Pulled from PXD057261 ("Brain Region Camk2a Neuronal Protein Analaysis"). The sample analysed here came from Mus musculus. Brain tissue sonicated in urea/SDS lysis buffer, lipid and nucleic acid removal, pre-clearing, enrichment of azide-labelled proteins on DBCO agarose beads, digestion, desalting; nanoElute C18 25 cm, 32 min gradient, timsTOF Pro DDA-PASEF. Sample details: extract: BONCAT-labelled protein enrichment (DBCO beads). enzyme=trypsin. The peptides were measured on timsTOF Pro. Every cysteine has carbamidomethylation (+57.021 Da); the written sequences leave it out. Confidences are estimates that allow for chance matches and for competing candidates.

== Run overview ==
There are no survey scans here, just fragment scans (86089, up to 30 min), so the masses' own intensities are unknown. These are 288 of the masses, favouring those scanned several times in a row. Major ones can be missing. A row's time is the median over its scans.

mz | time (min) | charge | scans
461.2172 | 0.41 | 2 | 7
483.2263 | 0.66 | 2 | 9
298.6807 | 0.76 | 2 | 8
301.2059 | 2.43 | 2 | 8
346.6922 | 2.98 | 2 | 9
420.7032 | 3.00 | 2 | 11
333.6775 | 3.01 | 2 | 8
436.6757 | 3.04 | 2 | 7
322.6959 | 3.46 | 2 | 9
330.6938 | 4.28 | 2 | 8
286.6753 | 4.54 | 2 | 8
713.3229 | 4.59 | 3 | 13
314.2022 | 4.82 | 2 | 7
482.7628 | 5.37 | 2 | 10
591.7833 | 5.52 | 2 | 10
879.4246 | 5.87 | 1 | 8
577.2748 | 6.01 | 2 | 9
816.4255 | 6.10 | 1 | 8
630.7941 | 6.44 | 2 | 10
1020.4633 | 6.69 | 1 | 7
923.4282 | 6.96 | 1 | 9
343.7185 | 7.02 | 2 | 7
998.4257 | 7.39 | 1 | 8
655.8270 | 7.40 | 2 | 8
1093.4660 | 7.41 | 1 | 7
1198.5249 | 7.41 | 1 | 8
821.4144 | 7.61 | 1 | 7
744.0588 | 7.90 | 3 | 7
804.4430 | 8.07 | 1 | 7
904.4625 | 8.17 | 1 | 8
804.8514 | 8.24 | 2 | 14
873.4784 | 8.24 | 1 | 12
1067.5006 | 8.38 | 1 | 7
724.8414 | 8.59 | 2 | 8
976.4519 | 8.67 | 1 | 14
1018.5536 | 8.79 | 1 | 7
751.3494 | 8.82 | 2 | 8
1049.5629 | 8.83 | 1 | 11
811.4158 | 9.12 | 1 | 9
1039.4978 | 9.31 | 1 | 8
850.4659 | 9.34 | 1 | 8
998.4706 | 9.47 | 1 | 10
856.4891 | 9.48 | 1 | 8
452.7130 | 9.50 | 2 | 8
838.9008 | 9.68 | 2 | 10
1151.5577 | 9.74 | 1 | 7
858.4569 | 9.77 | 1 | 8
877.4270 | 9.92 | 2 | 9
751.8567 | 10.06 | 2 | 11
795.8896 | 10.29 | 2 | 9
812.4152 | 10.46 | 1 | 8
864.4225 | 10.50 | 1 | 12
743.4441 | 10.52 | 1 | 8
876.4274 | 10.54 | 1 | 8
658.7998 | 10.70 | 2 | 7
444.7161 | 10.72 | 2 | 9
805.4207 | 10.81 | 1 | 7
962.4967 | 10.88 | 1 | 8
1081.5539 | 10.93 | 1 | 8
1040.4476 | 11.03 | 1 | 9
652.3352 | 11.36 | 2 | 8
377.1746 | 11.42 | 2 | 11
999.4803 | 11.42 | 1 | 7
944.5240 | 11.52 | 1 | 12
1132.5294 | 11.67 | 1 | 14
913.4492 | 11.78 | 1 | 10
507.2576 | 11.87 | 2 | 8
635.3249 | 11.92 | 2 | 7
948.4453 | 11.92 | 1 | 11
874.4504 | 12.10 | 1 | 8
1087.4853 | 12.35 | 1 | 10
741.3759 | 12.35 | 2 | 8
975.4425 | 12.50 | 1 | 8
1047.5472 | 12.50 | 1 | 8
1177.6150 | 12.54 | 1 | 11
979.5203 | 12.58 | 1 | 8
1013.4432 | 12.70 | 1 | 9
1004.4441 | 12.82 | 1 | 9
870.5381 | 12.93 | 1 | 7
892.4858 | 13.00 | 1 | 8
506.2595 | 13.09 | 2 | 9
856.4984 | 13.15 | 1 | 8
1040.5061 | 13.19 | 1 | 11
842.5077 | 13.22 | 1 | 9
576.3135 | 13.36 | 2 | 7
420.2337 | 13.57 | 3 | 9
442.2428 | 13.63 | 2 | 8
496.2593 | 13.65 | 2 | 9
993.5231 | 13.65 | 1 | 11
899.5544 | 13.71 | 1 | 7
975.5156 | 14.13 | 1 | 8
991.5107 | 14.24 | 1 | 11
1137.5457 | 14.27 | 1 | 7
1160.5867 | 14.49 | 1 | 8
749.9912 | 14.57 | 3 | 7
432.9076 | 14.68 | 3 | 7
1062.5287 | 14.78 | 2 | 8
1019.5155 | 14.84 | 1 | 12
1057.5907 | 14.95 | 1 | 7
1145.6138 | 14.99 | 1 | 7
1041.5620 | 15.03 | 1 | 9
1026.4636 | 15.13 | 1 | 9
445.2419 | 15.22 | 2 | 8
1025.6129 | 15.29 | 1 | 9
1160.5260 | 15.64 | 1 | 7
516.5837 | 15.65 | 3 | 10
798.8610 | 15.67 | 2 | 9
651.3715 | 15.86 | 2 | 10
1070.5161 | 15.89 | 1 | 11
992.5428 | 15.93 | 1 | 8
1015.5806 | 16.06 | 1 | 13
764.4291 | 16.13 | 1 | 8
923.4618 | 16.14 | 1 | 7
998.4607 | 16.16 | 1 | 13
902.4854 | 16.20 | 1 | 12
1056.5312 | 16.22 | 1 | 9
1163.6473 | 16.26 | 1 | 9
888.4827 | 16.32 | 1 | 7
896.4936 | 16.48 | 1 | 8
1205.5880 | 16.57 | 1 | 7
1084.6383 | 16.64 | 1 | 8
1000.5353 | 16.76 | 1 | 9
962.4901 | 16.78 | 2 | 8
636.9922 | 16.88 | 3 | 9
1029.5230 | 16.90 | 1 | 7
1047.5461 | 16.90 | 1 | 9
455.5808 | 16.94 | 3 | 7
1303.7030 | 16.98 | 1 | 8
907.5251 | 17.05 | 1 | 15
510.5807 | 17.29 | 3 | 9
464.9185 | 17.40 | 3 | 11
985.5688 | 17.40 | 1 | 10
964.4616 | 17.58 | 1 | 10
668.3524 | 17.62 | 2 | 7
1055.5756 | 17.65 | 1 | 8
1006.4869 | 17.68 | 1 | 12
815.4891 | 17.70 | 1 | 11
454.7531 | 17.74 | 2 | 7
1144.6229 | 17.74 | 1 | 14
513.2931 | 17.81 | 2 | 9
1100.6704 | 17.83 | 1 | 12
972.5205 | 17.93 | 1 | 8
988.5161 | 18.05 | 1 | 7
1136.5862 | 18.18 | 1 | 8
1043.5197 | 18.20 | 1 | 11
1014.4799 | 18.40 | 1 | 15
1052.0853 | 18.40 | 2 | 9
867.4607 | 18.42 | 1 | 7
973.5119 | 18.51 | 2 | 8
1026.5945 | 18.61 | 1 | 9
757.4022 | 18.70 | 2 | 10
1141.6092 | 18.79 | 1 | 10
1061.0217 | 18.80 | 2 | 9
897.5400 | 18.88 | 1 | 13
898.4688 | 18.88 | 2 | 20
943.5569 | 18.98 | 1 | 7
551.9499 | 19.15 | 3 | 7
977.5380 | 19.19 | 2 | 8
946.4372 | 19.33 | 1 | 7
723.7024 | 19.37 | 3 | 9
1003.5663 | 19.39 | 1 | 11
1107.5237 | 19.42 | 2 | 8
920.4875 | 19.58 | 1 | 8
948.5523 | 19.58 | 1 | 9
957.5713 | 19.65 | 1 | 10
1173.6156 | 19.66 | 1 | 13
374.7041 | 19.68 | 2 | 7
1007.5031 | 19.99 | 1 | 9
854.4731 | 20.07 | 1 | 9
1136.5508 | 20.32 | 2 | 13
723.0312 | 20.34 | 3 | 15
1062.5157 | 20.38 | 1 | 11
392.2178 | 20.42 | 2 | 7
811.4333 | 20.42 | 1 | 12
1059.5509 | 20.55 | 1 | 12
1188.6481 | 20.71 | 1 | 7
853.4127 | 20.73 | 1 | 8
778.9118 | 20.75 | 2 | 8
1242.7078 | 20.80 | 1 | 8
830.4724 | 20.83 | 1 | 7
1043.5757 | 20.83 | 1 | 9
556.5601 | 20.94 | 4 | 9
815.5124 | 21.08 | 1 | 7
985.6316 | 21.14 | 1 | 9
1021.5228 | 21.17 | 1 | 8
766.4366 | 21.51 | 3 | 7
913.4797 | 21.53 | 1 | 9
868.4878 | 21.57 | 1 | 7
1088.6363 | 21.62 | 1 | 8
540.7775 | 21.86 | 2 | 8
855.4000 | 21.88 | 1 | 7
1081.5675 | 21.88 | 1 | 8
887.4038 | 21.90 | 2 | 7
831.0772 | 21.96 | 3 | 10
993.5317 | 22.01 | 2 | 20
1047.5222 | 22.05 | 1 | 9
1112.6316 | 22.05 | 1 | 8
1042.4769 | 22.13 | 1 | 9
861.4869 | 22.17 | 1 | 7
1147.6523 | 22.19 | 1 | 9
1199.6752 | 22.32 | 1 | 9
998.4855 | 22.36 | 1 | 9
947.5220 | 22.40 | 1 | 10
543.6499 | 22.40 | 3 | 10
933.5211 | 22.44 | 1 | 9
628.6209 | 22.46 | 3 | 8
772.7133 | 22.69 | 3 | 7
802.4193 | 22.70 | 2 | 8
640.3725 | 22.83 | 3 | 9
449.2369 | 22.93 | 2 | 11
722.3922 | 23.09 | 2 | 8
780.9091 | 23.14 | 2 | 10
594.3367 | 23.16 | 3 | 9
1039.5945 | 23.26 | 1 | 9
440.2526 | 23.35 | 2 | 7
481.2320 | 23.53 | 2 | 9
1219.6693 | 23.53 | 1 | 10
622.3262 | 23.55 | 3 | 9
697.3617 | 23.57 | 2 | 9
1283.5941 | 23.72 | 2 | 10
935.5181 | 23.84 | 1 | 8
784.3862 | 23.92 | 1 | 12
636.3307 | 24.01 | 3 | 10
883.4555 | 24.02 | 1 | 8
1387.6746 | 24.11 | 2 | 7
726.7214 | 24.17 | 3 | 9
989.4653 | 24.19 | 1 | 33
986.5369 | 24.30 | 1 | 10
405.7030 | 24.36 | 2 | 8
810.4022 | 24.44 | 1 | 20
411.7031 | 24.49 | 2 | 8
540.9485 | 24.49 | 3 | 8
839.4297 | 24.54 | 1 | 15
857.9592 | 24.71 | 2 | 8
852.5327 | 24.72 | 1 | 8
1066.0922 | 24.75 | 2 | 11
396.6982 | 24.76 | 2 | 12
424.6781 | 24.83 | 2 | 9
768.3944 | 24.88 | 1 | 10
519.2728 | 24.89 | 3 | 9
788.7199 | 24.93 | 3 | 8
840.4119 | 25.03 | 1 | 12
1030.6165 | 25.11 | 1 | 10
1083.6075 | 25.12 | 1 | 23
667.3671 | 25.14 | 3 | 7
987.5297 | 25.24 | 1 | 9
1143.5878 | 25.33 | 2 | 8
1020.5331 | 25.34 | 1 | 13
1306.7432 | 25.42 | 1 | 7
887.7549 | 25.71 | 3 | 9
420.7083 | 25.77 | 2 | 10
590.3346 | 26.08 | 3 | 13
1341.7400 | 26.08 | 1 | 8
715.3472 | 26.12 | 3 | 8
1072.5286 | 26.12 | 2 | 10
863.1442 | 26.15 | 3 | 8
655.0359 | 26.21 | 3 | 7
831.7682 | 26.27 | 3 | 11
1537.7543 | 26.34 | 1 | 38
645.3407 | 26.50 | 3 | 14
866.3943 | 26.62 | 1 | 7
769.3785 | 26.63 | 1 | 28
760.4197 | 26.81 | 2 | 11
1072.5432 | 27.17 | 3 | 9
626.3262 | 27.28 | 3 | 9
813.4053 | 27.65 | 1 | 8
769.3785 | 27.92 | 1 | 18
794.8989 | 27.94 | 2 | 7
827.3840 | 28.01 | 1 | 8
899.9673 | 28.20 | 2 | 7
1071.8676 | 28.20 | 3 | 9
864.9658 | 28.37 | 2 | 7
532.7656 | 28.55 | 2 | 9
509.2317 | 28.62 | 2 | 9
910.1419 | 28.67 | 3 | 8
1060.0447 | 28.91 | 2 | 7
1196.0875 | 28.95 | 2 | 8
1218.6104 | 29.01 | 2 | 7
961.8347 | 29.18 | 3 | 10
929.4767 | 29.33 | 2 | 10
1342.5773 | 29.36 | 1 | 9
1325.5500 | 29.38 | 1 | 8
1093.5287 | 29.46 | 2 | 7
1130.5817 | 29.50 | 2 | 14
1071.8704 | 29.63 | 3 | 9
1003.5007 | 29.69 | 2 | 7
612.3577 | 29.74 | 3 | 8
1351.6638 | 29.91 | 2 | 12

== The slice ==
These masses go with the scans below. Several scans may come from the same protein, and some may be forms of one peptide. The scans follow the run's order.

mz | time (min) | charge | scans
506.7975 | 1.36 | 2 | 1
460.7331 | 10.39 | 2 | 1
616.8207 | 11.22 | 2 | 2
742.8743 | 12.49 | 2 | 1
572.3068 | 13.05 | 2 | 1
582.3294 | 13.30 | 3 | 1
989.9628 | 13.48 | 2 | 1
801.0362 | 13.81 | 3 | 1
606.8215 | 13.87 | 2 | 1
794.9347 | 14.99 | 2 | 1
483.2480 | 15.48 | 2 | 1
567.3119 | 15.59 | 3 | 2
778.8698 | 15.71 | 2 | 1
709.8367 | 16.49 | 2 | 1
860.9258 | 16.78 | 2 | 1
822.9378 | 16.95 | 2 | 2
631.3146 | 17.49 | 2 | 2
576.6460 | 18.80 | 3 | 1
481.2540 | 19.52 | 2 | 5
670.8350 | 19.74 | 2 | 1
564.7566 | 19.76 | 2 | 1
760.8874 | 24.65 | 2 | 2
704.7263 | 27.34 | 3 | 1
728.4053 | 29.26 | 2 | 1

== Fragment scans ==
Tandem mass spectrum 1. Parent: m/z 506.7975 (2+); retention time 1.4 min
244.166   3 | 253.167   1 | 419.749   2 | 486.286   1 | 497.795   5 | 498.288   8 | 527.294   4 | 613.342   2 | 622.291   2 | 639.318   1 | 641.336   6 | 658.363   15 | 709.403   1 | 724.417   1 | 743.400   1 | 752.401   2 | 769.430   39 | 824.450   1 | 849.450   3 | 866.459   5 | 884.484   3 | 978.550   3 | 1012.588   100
Shortlist:
1. LRQENKPK (very strong, 99%)
From: Abscission/NoCut checkpoint regulator (Zfyve19, Q9DAZ9)
Fragment assignments: y2 = 244.17, b2-NH3 = 253.17, p-H2O++ = 497.80, p-NH3++ = 498.29, b4 = 527.29, a5 = 613.34, b5 = 641.34, y6 = 743.40, b6-NH3 = 752.40, b6 = 769.43, b7-NH3 = 849.45, p = 1012.59

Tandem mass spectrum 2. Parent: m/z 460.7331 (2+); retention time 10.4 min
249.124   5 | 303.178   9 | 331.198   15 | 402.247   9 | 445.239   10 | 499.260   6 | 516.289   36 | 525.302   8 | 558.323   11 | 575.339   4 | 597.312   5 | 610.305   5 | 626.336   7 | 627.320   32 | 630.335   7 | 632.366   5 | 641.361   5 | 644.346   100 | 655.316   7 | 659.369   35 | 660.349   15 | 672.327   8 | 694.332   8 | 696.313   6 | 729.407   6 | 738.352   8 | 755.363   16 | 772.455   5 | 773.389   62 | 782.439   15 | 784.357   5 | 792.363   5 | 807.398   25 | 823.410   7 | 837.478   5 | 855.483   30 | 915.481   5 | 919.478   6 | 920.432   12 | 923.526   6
Shortlist:
1. FEQNVQR (very strong, 99%)
From: NEDD8-conjugating enzyme Ubc12 (Ube2m, P61082)
Fragment assignments: a2 = 249.12, y2 = 303.18, y3 = 402.25, y4-NH3 = 499.26, y4 = 516.29, y5-NH3 = 627.32, y5 = 644.35, y6 = 773.39

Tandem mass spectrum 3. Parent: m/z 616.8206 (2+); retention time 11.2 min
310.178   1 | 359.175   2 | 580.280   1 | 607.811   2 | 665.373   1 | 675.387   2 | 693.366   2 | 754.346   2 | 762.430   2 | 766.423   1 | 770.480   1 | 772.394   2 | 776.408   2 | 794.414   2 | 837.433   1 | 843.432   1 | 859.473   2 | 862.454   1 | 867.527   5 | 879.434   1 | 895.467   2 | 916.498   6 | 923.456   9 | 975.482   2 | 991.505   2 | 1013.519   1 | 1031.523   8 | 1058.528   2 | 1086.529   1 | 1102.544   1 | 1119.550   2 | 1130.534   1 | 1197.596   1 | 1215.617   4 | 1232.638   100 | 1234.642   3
Shortlist:
1. (pyro)-QQRPSLTEYK (strong, 90%)
From: IQ calmodulin-binding motif-containing protein 1 (Iqcb1, Q8BP00)
Fragment assignments: y2 = 310.18, b5 = 580.28, p-H2O++ = 607.81, a6 = 665.37, b6 = 693.37, a7 = 766.42, b7-H2O = 776.41, b7 = 794.41, y7 = 837.43, a8 = 895.47, b8 = 923.46, a9 = 1058.53, b9 = 1086.53

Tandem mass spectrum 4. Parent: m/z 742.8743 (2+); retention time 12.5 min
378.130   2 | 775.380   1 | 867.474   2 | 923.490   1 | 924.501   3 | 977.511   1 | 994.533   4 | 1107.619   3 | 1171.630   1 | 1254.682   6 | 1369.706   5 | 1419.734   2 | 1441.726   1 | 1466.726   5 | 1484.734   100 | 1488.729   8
Shortlist:
1. DDFIAGRPTTTYK (very strong, 99%)
From: Adhesion G protein-coupled receptor L3 (Adgrl3, Q80TS3)
Fragment assignments: b3 = 378.13, b7 = 775.38, y8 = 923.49, y9-NH3 = 977.51, y9 = 994.53, y10 = 1107.62, y11 = 1254.68, y12 = 1369.71, p = 1484.73

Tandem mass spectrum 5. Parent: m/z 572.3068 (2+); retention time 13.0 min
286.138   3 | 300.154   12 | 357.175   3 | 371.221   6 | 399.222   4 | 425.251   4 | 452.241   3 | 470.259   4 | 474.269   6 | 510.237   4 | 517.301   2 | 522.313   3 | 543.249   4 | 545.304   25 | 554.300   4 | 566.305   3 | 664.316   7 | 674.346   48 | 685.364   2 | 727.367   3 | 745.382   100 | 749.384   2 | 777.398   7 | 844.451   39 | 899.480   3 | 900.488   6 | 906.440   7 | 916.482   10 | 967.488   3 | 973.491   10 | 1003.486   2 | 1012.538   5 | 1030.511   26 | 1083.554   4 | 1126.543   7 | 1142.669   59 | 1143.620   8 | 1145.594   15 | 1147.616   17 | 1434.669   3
Shortlist:
1. LGEVAEAVEAR (very strong, 99%)
From: Calcipressin-1 (Rcan1, Q9JHG6)
Fragment assignments: int GEV = 286.14, b3 = 300.15, int GEVA = 357.18, b4 = 399.22, b5 = 470.26, y4 = 474.27, y5 = 545.30, y6 = 674.35, y7-H2O = 727.37, y7 = 745.38, y8 = 844.45, y9 = 973.49, y10 = 1030.51

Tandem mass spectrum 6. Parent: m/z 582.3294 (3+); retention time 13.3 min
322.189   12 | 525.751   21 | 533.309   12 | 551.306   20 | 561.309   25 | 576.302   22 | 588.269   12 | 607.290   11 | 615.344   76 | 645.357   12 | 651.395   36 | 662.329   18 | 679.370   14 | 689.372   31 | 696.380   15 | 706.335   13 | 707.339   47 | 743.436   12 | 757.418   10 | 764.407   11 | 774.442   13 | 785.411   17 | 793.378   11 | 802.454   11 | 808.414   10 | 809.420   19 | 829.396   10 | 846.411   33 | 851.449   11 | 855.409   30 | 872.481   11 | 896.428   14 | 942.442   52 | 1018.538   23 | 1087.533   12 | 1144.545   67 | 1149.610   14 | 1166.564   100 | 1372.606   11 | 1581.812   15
Shortlist:
1. RYLQQLAEKPLETR (strong, 90%)
From: AMP deaminase 2 (Ampd2, Q9DBT5)
Fragment assignments: b4 = 561.31, y5 = 615.34, b5 = 689.37, y6 = 743.44, b6 = 802.45, y7 = 872.48

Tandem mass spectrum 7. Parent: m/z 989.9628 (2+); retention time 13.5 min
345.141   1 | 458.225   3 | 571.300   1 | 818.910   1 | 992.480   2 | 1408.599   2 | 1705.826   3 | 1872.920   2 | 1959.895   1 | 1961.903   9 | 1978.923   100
Shortlist:
1. SGEAIIANANYHDTSPYR (weak, 60%)
From: Adhesion G protein-coupled receptor L3 (Adgrl3, Q80TS3), if the peptide is right
Fragment assignments: b4 = 345.14, b5 = 458.23, b6 = 571.30, y12 = 1408.60, y15 = 1705.83, p = 1978.92

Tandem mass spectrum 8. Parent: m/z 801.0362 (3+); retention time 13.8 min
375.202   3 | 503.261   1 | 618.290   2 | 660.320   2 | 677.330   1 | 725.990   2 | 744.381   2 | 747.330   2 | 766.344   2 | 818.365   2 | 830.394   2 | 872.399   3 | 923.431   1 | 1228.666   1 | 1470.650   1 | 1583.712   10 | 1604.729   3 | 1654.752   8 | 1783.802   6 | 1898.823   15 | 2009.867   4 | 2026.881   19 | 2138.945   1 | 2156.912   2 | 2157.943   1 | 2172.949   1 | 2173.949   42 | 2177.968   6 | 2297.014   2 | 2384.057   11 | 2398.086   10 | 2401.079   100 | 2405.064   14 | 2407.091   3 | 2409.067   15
Shortlist:
1. NLFQDEAPNQDKEPDPEEASK (strong, 90%)
From: Zinc finger with KRAB and SCAN domains 16 (Zkscan16, A2ALW2)
Fragment assignments: b3 = 375.20, b4 = 503.26, b5 = 618.29, y6 = 660.32, b6 = 747.33, b7 = 818.37, y8 = 872.40, y14 = 1583.71, y15 = 1654.75, y16 = 1783.80, y17 = 1898.82, y18-NH3 = 2009.87, y18 = 2026.88, y19-NH3 = 2156.91, y19 = 2173.95, p = 2401.08

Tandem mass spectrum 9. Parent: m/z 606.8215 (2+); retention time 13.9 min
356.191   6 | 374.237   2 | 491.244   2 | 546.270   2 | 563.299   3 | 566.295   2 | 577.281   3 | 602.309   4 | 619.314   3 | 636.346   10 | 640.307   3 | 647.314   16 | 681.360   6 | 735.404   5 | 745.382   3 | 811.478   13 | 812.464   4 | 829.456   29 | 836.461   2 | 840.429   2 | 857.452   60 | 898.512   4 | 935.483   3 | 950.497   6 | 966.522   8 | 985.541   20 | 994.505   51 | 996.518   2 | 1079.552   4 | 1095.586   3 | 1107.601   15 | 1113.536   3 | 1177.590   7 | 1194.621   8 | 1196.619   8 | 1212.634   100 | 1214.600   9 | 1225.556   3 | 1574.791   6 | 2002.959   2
Shortlist:
1. RPEYTPIHLS (very strong, 99%)
From: Calcipressin-1 (Rcan1, Q9JHG6)
Fragment assignments: y3 = 356.19, b4 = 546.27, b5 = 647.31, a7 = 829.46, b7-NH3 = 840.43, b7 = 857.45, a8 = 966.52, b8 = 994.51, b9 = 1107.60, p = 1212.63

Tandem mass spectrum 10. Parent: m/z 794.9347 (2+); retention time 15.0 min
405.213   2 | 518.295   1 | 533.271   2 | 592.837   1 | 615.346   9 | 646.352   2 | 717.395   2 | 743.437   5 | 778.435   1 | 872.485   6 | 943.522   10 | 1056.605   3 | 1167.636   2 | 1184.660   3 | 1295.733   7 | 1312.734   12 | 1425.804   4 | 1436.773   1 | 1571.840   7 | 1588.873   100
Relative to scan 6, this peptide measures about 156.11 Da lighter. Shared peaks include that scan's y5, y6 and y7. Shifted by that mass: that scan's b5 to 533.27 (b4 here), b6 to 646.35 (b5 here).
Shortlist:
1. YLQQLAEKPLETR (very strong, 99%)
From: AMP deaminase 2 (Ampd2, Q9DBT5)
Fragment assignments: b3 = 405.21, y4 = 518.30, b4 = 533.27, b10++ = 592.84, y5 = 615.35, b5 = 646.35, b6 = 717.40, y6 = 743.44, y7 = 872.49, y8 = 943.52, y9 = 1056.61, b10-NH3 = 1167.64, b10 = 1184.66, y11 = 1312.73, y12 = 1425.80, p = 1588.87

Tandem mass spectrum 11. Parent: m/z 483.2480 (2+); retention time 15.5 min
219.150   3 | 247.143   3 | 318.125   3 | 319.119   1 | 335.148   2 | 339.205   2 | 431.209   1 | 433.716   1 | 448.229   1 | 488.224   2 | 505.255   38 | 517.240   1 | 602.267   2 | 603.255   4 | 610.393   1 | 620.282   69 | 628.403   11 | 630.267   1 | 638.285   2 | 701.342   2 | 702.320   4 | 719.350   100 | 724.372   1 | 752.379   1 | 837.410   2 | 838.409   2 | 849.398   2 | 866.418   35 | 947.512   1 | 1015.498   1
Shortlist:
1. VFVDGLCR (very strong, 99%)
From: Calcipressin-1 (Rcan1, Q9JHG6)
Fragment assignments: a2 = 219.15, b2 = 247.14, y2-NH3 = 318.13, y2 = 335.15, y3-NH3 = 431.21, y7++ = 433.72, y3 = 448.23, y4-NH3 = 488.22, y4 = 505.26, y5-H2O = 602.27, y5-NH3 = 603.26, y5 = 620.28, y6-H2O = 701.34, y6-NH3 = 702.32, y6 = 719.35, y7-NH3 = 849.40, y7 = 866.42

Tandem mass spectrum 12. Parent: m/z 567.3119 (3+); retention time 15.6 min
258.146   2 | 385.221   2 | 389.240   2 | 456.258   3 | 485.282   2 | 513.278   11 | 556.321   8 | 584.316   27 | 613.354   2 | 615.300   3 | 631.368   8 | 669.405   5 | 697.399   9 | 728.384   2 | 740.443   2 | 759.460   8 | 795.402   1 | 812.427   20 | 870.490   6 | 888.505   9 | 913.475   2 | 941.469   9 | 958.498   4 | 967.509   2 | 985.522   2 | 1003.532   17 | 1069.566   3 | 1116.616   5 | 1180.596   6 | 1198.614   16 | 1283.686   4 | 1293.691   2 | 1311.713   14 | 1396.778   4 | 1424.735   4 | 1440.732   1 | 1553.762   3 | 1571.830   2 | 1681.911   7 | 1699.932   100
Shortlist:
1. RDLAGALDEKELIEK (very strong, 99%)
From: ADP-ribosylation factor-like protein 8A (Arl8a, Q8VEH3)
Fragment assignments: y2-H2O = 258.15, b3 = 385.22, y3 = 389.24, b4 = 456.26, a5 = 485.28, b5 = 513.28, a6 = 556.32, b6 = 584.32, y5-H2O = 613.35, y5 = 631.37, a7 = 669.41, b7 = 697.40, y6 = 759.46, b8-NH3 = 795.40, b8 = 812.43, y7-H2O = 870.49, y7 = 888.51, a9 = 913.48, b9 = 941.47, y8-H2O = 985.52, y8 = 1003.53, b10 = 1069.57, y9 = 1116.62, b11-H2O = 1180.60, b11 = 1198.61, b12-H2O = 1293.69, p = 1699.93

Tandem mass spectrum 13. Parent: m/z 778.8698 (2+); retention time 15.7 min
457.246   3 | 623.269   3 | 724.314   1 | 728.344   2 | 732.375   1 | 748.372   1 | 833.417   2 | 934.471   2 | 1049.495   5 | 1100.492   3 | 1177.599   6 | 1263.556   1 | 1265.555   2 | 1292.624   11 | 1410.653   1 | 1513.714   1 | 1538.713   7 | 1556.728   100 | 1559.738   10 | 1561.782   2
Shortlist:
1. TYDKDTTFQYFK (very strong, 99%)
From: Calcipressin-1 (Rcan1, Q9JHG6)
Fragment assignments: y3 = 457.25, b5 = 623.27, b6 = 724.31, y11++ = 728.34, y5 = 732.38, y6 = 833.42, y7 = 934.47, y8 = 1049.50, b9 = 1100.49, y9 = 1177.60, b10 = 1263.56, y10 = 1292.62, p = 1556.73

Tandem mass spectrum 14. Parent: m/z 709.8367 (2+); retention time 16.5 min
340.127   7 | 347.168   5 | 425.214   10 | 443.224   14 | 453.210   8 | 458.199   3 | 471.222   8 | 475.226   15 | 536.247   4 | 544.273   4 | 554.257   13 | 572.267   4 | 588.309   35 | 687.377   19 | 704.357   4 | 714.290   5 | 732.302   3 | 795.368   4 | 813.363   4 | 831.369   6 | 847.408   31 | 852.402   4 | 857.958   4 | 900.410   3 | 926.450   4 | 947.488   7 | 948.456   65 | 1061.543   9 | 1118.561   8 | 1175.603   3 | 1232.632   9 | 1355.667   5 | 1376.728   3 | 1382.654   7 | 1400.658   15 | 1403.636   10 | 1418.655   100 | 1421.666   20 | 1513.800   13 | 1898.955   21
Shortlist:
1. EGGGGITCVLQDGR (very strong, 99%)
From: Oxygen-dependent coproporphyrinogen-III oxidase, mitochondrial (Cpox, P36552)
Fragment assignments: b5-H2O = 340.13, y3 = 347.17, a6 = 443.22, b6-H2O = 453.21, y4-NH3 = 458.20, b6 = 471.22, y4 = 475.23, a7 = 544.27, b7-H2O = 554.26, b7 = 572.27, y5 = 588.31, y6 = 687.38, b8-H2O = 714.29, b8 = 732.30, b9-H2O = 813.36, b9 = 831.37, y7 = 847.41, b10-H2O = 926.45, y8 = 948.46, y9 = 1061.54, y10 = 1118.56

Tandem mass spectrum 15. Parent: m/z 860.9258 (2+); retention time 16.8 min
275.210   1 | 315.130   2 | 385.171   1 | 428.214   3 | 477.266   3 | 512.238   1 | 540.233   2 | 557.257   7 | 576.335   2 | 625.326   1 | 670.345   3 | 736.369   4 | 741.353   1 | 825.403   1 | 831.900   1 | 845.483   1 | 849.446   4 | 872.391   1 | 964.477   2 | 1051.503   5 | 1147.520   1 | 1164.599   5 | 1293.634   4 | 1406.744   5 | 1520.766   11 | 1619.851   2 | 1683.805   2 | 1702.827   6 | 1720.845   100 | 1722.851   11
Shortlist:
1. AENLELSDLCVSDKK (very strong, 99%)
From: EH domain-binding protein 1 (Ehbp1, Q69ZW3)
Fragment assignments: y2 = 275.21, b3 = 315.13, b4 = 428.21, y4 = 477.27, b5-NH3 = 540.23, b5 = 557.26, y5 = 576.34, b6 = 670.35, y6 = 736.37, y14++ = 825.40, y7 = 849.45, b8 = 872.39, y8 = 964.48, y9 = 1051.50, y10 = 1164.60, y11 = 1293.63, y12 = 1406.74, y13 = 1520.77, p = 1720.85

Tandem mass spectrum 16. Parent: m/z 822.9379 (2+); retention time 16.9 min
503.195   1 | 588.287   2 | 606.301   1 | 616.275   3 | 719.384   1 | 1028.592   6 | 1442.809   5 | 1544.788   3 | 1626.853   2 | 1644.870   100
Shortlist:
1. SDQNLQTALELTRR (weak, 60%)
From: Importin-7 (Ipo7, Q9EPL8), if the peptide is right
Fragment assignments: y12 = 1442.81, p = 1644.87

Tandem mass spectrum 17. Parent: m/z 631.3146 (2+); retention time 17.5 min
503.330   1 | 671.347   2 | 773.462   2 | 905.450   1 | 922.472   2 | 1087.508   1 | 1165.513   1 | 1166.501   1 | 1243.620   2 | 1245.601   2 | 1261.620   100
Shortlist:
1. (pyro)-QVESFEDLRR (weak, 60%)
From: THO complex subunit 2 (Thoc2, B1AZI6), if the peptide is right
Fragment assignments: y5-NH3 = 671.35, y7-NH3 = 905.45, y7 = 922.47, b9 = 1087.51, p = 1261.62

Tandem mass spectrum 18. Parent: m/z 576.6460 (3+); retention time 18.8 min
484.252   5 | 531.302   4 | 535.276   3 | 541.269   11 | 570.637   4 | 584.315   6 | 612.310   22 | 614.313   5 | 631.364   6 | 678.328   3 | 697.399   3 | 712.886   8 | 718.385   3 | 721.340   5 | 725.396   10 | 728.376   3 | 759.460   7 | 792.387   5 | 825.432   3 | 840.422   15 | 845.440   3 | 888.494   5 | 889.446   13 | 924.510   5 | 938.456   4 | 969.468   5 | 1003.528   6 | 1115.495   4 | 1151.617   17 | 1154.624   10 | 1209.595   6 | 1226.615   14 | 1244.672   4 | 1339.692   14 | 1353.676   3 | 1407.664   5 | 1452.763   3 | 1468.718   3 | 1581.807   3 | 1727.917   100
Compared with scan 12, this peptide measures about 28.00 Da heavier. Recurring here: scan 12's y5, y6, y7 and y8. Moved by the same mass: that scan's b4 to 484.25, b5 to 541.27, b6 to 612.31, b7 to 725.40, b8 to 840.42.
Shortlist:
1. (fo)-RDLAGALDEKELIEK (moderate, 80%)
From: ADP-ribosylation factor-like protein 8A (Arl8a, Q8VEH3), if the peptide is right
Fragment assignments: b4 = 484.25, b5 = 541.27, p-H2O+++ = 570.64, a6 = 584.32, b6 = 612.31, y5 = 631.36, a7 = 697.40, b13-NH3++ = 718.39, b7 = 725.40, y6 = 759.46, b8 = 840.42, y7 = 888.49, b9 = 969.47, y8 = 1003.53, b11 = 1226.62, y11 = 1244.67, b12 = 1339.69, b13 = 1452.76, b14 = 1581.81, p = 1727.92

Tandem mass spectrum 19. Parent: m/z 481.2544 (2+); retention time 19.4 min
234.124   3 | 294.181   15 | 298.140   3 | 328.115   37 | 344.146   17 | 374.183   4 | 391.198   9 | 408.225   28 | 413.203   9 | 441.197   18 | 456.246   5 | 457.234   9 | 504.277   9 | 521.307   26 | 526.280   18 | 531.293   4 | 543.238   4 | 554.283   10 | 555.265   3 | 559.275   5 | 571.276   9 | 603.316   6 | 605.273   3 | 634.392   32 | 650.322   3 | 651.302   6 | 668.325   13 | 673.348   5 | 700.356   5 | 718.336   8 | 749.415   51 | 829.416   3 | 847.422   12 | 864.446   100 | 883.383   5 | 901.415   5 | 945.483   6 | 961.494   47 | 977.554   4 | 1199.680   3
Shortlist:
1. PDDLLNFK (very strong, 99%)
From: NEDD8-conjugating enzyme Ubc12 (Ube2m, P61082)
Fragment assignments: y2 = 294.18, b3 = 328.12, int DDL = 344.15, y3-NH3 = 391.20, y3 = 408.23, a4 = 413.20, b4 = 441.20, int DLLN = 456.25, y4-NH3 = 504.28, y4 = 521.31, b5 = 554.28, y5 = 634.39, b6-H2O = 650.32, b6-NH3 = 651.30, b6 = 668.33, y6 = 749.42, y7-NH3 = 847.42, y7 = 864.45, p = 961.49

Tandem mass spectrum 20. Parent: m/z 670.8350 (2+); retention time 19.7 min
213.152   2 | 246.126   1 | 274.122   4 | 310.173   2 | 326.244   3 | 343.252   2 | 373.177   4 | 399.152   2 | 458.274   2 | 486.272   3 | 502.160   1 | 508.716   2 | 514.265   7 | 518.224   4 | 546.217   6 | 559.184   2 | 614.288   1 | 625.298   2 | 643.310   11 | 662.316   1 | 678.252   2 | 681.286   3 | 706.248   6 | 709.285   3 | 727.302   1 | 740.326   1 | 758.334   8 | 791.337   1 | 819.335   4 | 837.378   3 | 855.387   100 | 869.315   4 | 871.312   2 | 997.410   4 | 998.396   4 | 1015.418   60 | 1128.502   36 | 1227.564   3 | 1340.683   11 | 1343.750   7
Shortlist:
1. LVICPDEGFYK (very strong, 99%)
From: NEDD8-conjugating enzyme Ubc12 (Ube2m, P61082)
Fragment assignments: int IC-CO = 246.13, int IC = 274.12, y2 = 310.17, b3 = 326.24, int PDEG = 399.15, b4 = 486.27, int CPDE = 502.16, y4 = 514.27, int PDEGF = 546.22, y10++ = 614.29, y5-H2O = 625.30, y5 = 643.31, p-NH3++ = 662.32, int PDEGFY = 709.29, y6-H2O = 740.33, y6 = 758.33, y7-H2O = 837.38, y7 = 855.39, y8-H2O = 997.41, y8-NH3 = 998.40, y8 = 1015.42, y9 = 1128.50, y10 = 1227.56

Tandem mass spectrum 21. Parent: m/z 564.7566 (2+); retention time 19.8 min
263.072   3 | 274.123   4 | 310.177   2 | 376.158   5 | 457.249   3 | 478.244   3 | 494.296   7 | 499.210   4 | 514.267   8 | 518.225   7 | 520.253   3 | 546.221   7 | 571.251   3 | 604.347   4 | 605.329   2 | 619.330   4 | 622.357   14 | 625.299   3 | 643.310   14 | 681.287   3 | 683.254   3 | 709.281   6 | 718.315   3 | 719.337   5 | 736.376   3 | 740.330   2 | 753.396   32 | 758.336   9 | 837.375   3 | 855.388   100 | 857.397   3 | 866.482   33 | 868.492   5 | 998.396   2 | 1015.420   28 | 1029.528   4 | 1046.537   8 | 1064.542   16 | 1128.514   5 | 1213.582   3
Relative to scan 20, this peptide measures about 212.16 Da lighter. The peaks in common include scan 20's y2, y4, y5, y6, y7 and y8. Shifted by that mass: scan 20's b4 to 274.12 (b2 here).
Shortlist:
1. ICPDEGFYK (very strong, 99%)
From: NEDD8-conjugating enzyme Ubc12 (Ube2m, P61082)
Fragment assignments: b2 = 274.12, y2 = 310.18, y3 = 457.25, y8-H2O++ = 499.21, y4 = 514.27, int PDEGF = 546.22, y5-H2O = 625.30, y5 = 643.31, int PDEGFY = 709.28, y6-H2O = 740.33, y6 = 758.34, y7-H2O = 837.38, y7 = 855.39, y8-NH3 = 998.40, y8 = 1015.42

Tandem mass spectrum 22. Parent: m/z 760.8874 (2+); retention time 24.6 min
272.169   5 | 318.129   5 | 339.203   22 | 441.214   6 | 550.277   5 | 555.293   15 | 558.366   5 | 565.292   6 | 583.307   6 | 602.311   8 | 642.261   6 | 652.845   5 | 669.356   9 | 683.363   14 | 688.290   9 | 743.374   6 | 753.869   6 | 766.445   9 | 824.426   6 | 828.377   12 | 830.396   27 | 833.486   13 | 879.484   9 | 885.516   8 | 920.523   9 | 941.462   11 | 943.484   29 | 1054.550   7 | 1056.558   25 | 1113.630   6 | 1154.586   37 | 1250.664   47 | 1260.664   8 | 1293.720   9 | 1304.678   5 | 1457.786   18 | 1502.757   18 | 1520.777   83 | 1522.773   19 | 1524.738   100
Shortlist:
1. SETFLLM(ox)QPWPR (very strong, 99%)
From: Transmembrane protein 132A (Tmem132a, Q922P8)
Fragment assignments: y2 = 272.17, b3 = 318.13, y4 = 555.29, y9++ = 602.31, y10++ = 652.85, y5 = 683.36, y6 = 830.40, y7-CH4SO = 879.48, y7 = 943.48, y8 = 1056.56, y10 = 1304.68

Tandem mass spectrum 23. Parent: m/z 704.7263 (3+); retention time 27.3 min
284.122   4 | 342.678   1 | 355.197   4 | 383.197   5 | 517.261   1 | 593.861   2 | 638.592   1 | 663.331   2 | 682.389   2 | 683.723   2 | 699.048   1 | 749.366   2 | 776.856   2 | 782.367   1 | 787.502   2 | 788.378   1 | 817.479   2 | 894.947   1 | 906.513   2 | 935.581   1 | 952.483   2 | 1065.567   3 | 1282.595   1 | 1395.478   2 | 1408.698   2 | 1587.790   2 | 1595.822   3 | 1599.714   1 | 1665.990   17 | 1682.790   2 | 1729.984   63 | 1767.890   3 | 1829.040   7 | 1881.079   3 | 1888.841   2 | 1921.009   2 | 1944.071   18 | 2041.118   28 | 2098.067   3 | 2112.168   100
Shortlist:
1. APDVPM(ox)RPGQLFTATLLLR (strong, 90%)
From: Transmembrane protein 132A (Tmem132a, Q922P8)
Fragment assignments: b3 = 284.12, a4 = 355.20, b4 = 383.20, b12++ = 663.33, p-NH3+++ = 699.05, b14++ = 749.37, y7 = 787.50, y16-NH3++ = 906.51, b13-H2O = 1408.70, y15 = 1729.98, y16 = 1829.04, b18-NH3 = 1921.01, y17 = 1944.07, y18 = 2041.12, p = 2112.17

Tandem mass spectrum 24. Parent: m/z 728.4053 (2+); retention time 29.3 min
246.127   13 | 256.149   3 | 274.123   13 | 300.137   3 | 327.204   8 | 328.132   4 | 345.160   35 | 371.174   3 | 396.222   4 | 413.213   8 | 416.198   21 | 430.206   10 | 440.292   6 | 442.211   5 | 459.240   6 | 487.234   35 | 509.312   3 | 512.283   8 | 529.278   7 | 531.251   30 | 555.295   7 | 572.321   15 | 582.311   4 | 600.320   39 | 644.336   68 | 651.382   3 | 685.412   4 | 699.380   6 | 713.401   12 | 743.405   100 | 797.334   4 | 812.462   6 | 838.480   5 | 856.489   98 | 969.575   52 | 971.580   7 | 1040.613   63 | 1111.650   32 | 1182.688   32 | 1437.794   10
Shortlist:
1. MAAAAVVVPAEWIK (strong, 90%)
From: THO complex subunit 2 (Thoc2, B1AZI6)
Fragment assignments: a3 = 246.13, b3 = 274.12, b4 = 345.16, b5 = 416.20, b8 = 713.40, y6 = 743.41, y9 = 1040.61, y10 = 1111.65, y11 = 1182.69

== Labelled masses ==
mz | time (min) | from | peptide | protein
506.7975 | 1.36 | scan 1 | LRQENKPK | Zfyve19
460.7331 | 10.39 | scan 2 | FEQNVQR | Ube2m
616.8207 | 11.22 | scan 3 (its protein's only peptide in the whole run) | (pyro)-QQRPSLTEYK | Iqcb1 (rests on one peptide)
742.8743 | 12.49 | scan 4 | DDFIAGRPTTTYK | Adgrl3
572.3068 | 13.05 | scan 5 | LGEVAEAVEAR | Rcan1
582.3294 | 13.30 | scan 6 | RYLQQLAEKPLETR | Ampd2
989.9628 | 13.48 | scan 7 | SGEAIIANANYHDTSPYR (uncertain) | Adgrl3, if the peptide is right
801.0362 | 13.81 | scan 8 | NLFQDEAPNQDKEPDPEEASK | Zkscan16
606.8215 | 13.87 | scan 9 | RPEYTPIHLS | Rcan1
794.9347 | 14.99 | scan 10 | YLQQLAEKPLETR | Ampd2
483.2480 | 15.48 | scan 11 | VFVDGLCR | Rcan1
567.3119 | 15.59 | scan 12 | RDLAGALDEKELIEK | Arl8a
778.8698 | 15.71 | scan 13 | TYDKDTTFQYFK | Rcan1
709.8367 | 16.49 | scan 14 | EGGGGITCVLQDGR | Cpox
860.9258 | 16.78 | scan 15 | AENLELSDLCVSDKK | Ehbp1
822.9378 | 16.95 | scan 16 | SDQNLQTALELTRR (uncertain) | Ipo7, if the peptide is right
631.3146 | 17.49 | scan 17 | (pyro)-QVESFEDLRR (uncertain) | Thoc2, if the peptide is right
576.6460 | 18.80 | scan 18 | (fo)-RDLAGALDEKELIEK (uncertain) | Arl8a, if the peptide is right
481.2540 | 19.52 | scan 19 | PDDLLNFK | Ube2m
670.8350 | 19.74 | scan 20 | LVICPDEGFYK | Ube2m
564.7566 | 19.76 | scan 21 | ICPDEGFYK | Ube2m
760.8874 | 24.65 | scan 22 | SETFLLM(ox)QPWPR | Tmem132a
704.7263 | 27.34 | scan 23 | APDVPM(ox)RPGQLFTATLLLR | Tmem132a
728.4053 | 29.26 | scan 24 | MAAAAVVVPAEWIK | Thoc2

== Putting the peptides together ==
- Scans 2, 19, 20 and 21: 4 peptides of NEDD8-conjugating enzyme Ubc12 (Ube2m, P61082). These scans cover residues 54-72 and 160-166 of its 183 residues.
- Scans 5, 9, 11 and 13: 4 peptides of Calcipressin-1 (Rcan1, Q9JHG6). These scans cover residues 10-20, 75-82, 91-102 and 242-251 of its 251 residues.
- Scans 6 and 10: 2 peptides of AMP deaminase 2 (Ampd2, Q9DBT5). These scans cover residues 214-227 of its 824 residues.
- Scans 22 and 23: 2 peptides of Transmembrane protein 132A (Tmem132a, Q922P8). These scans cover residues 74-85 and 256-274 of its 1018 residues.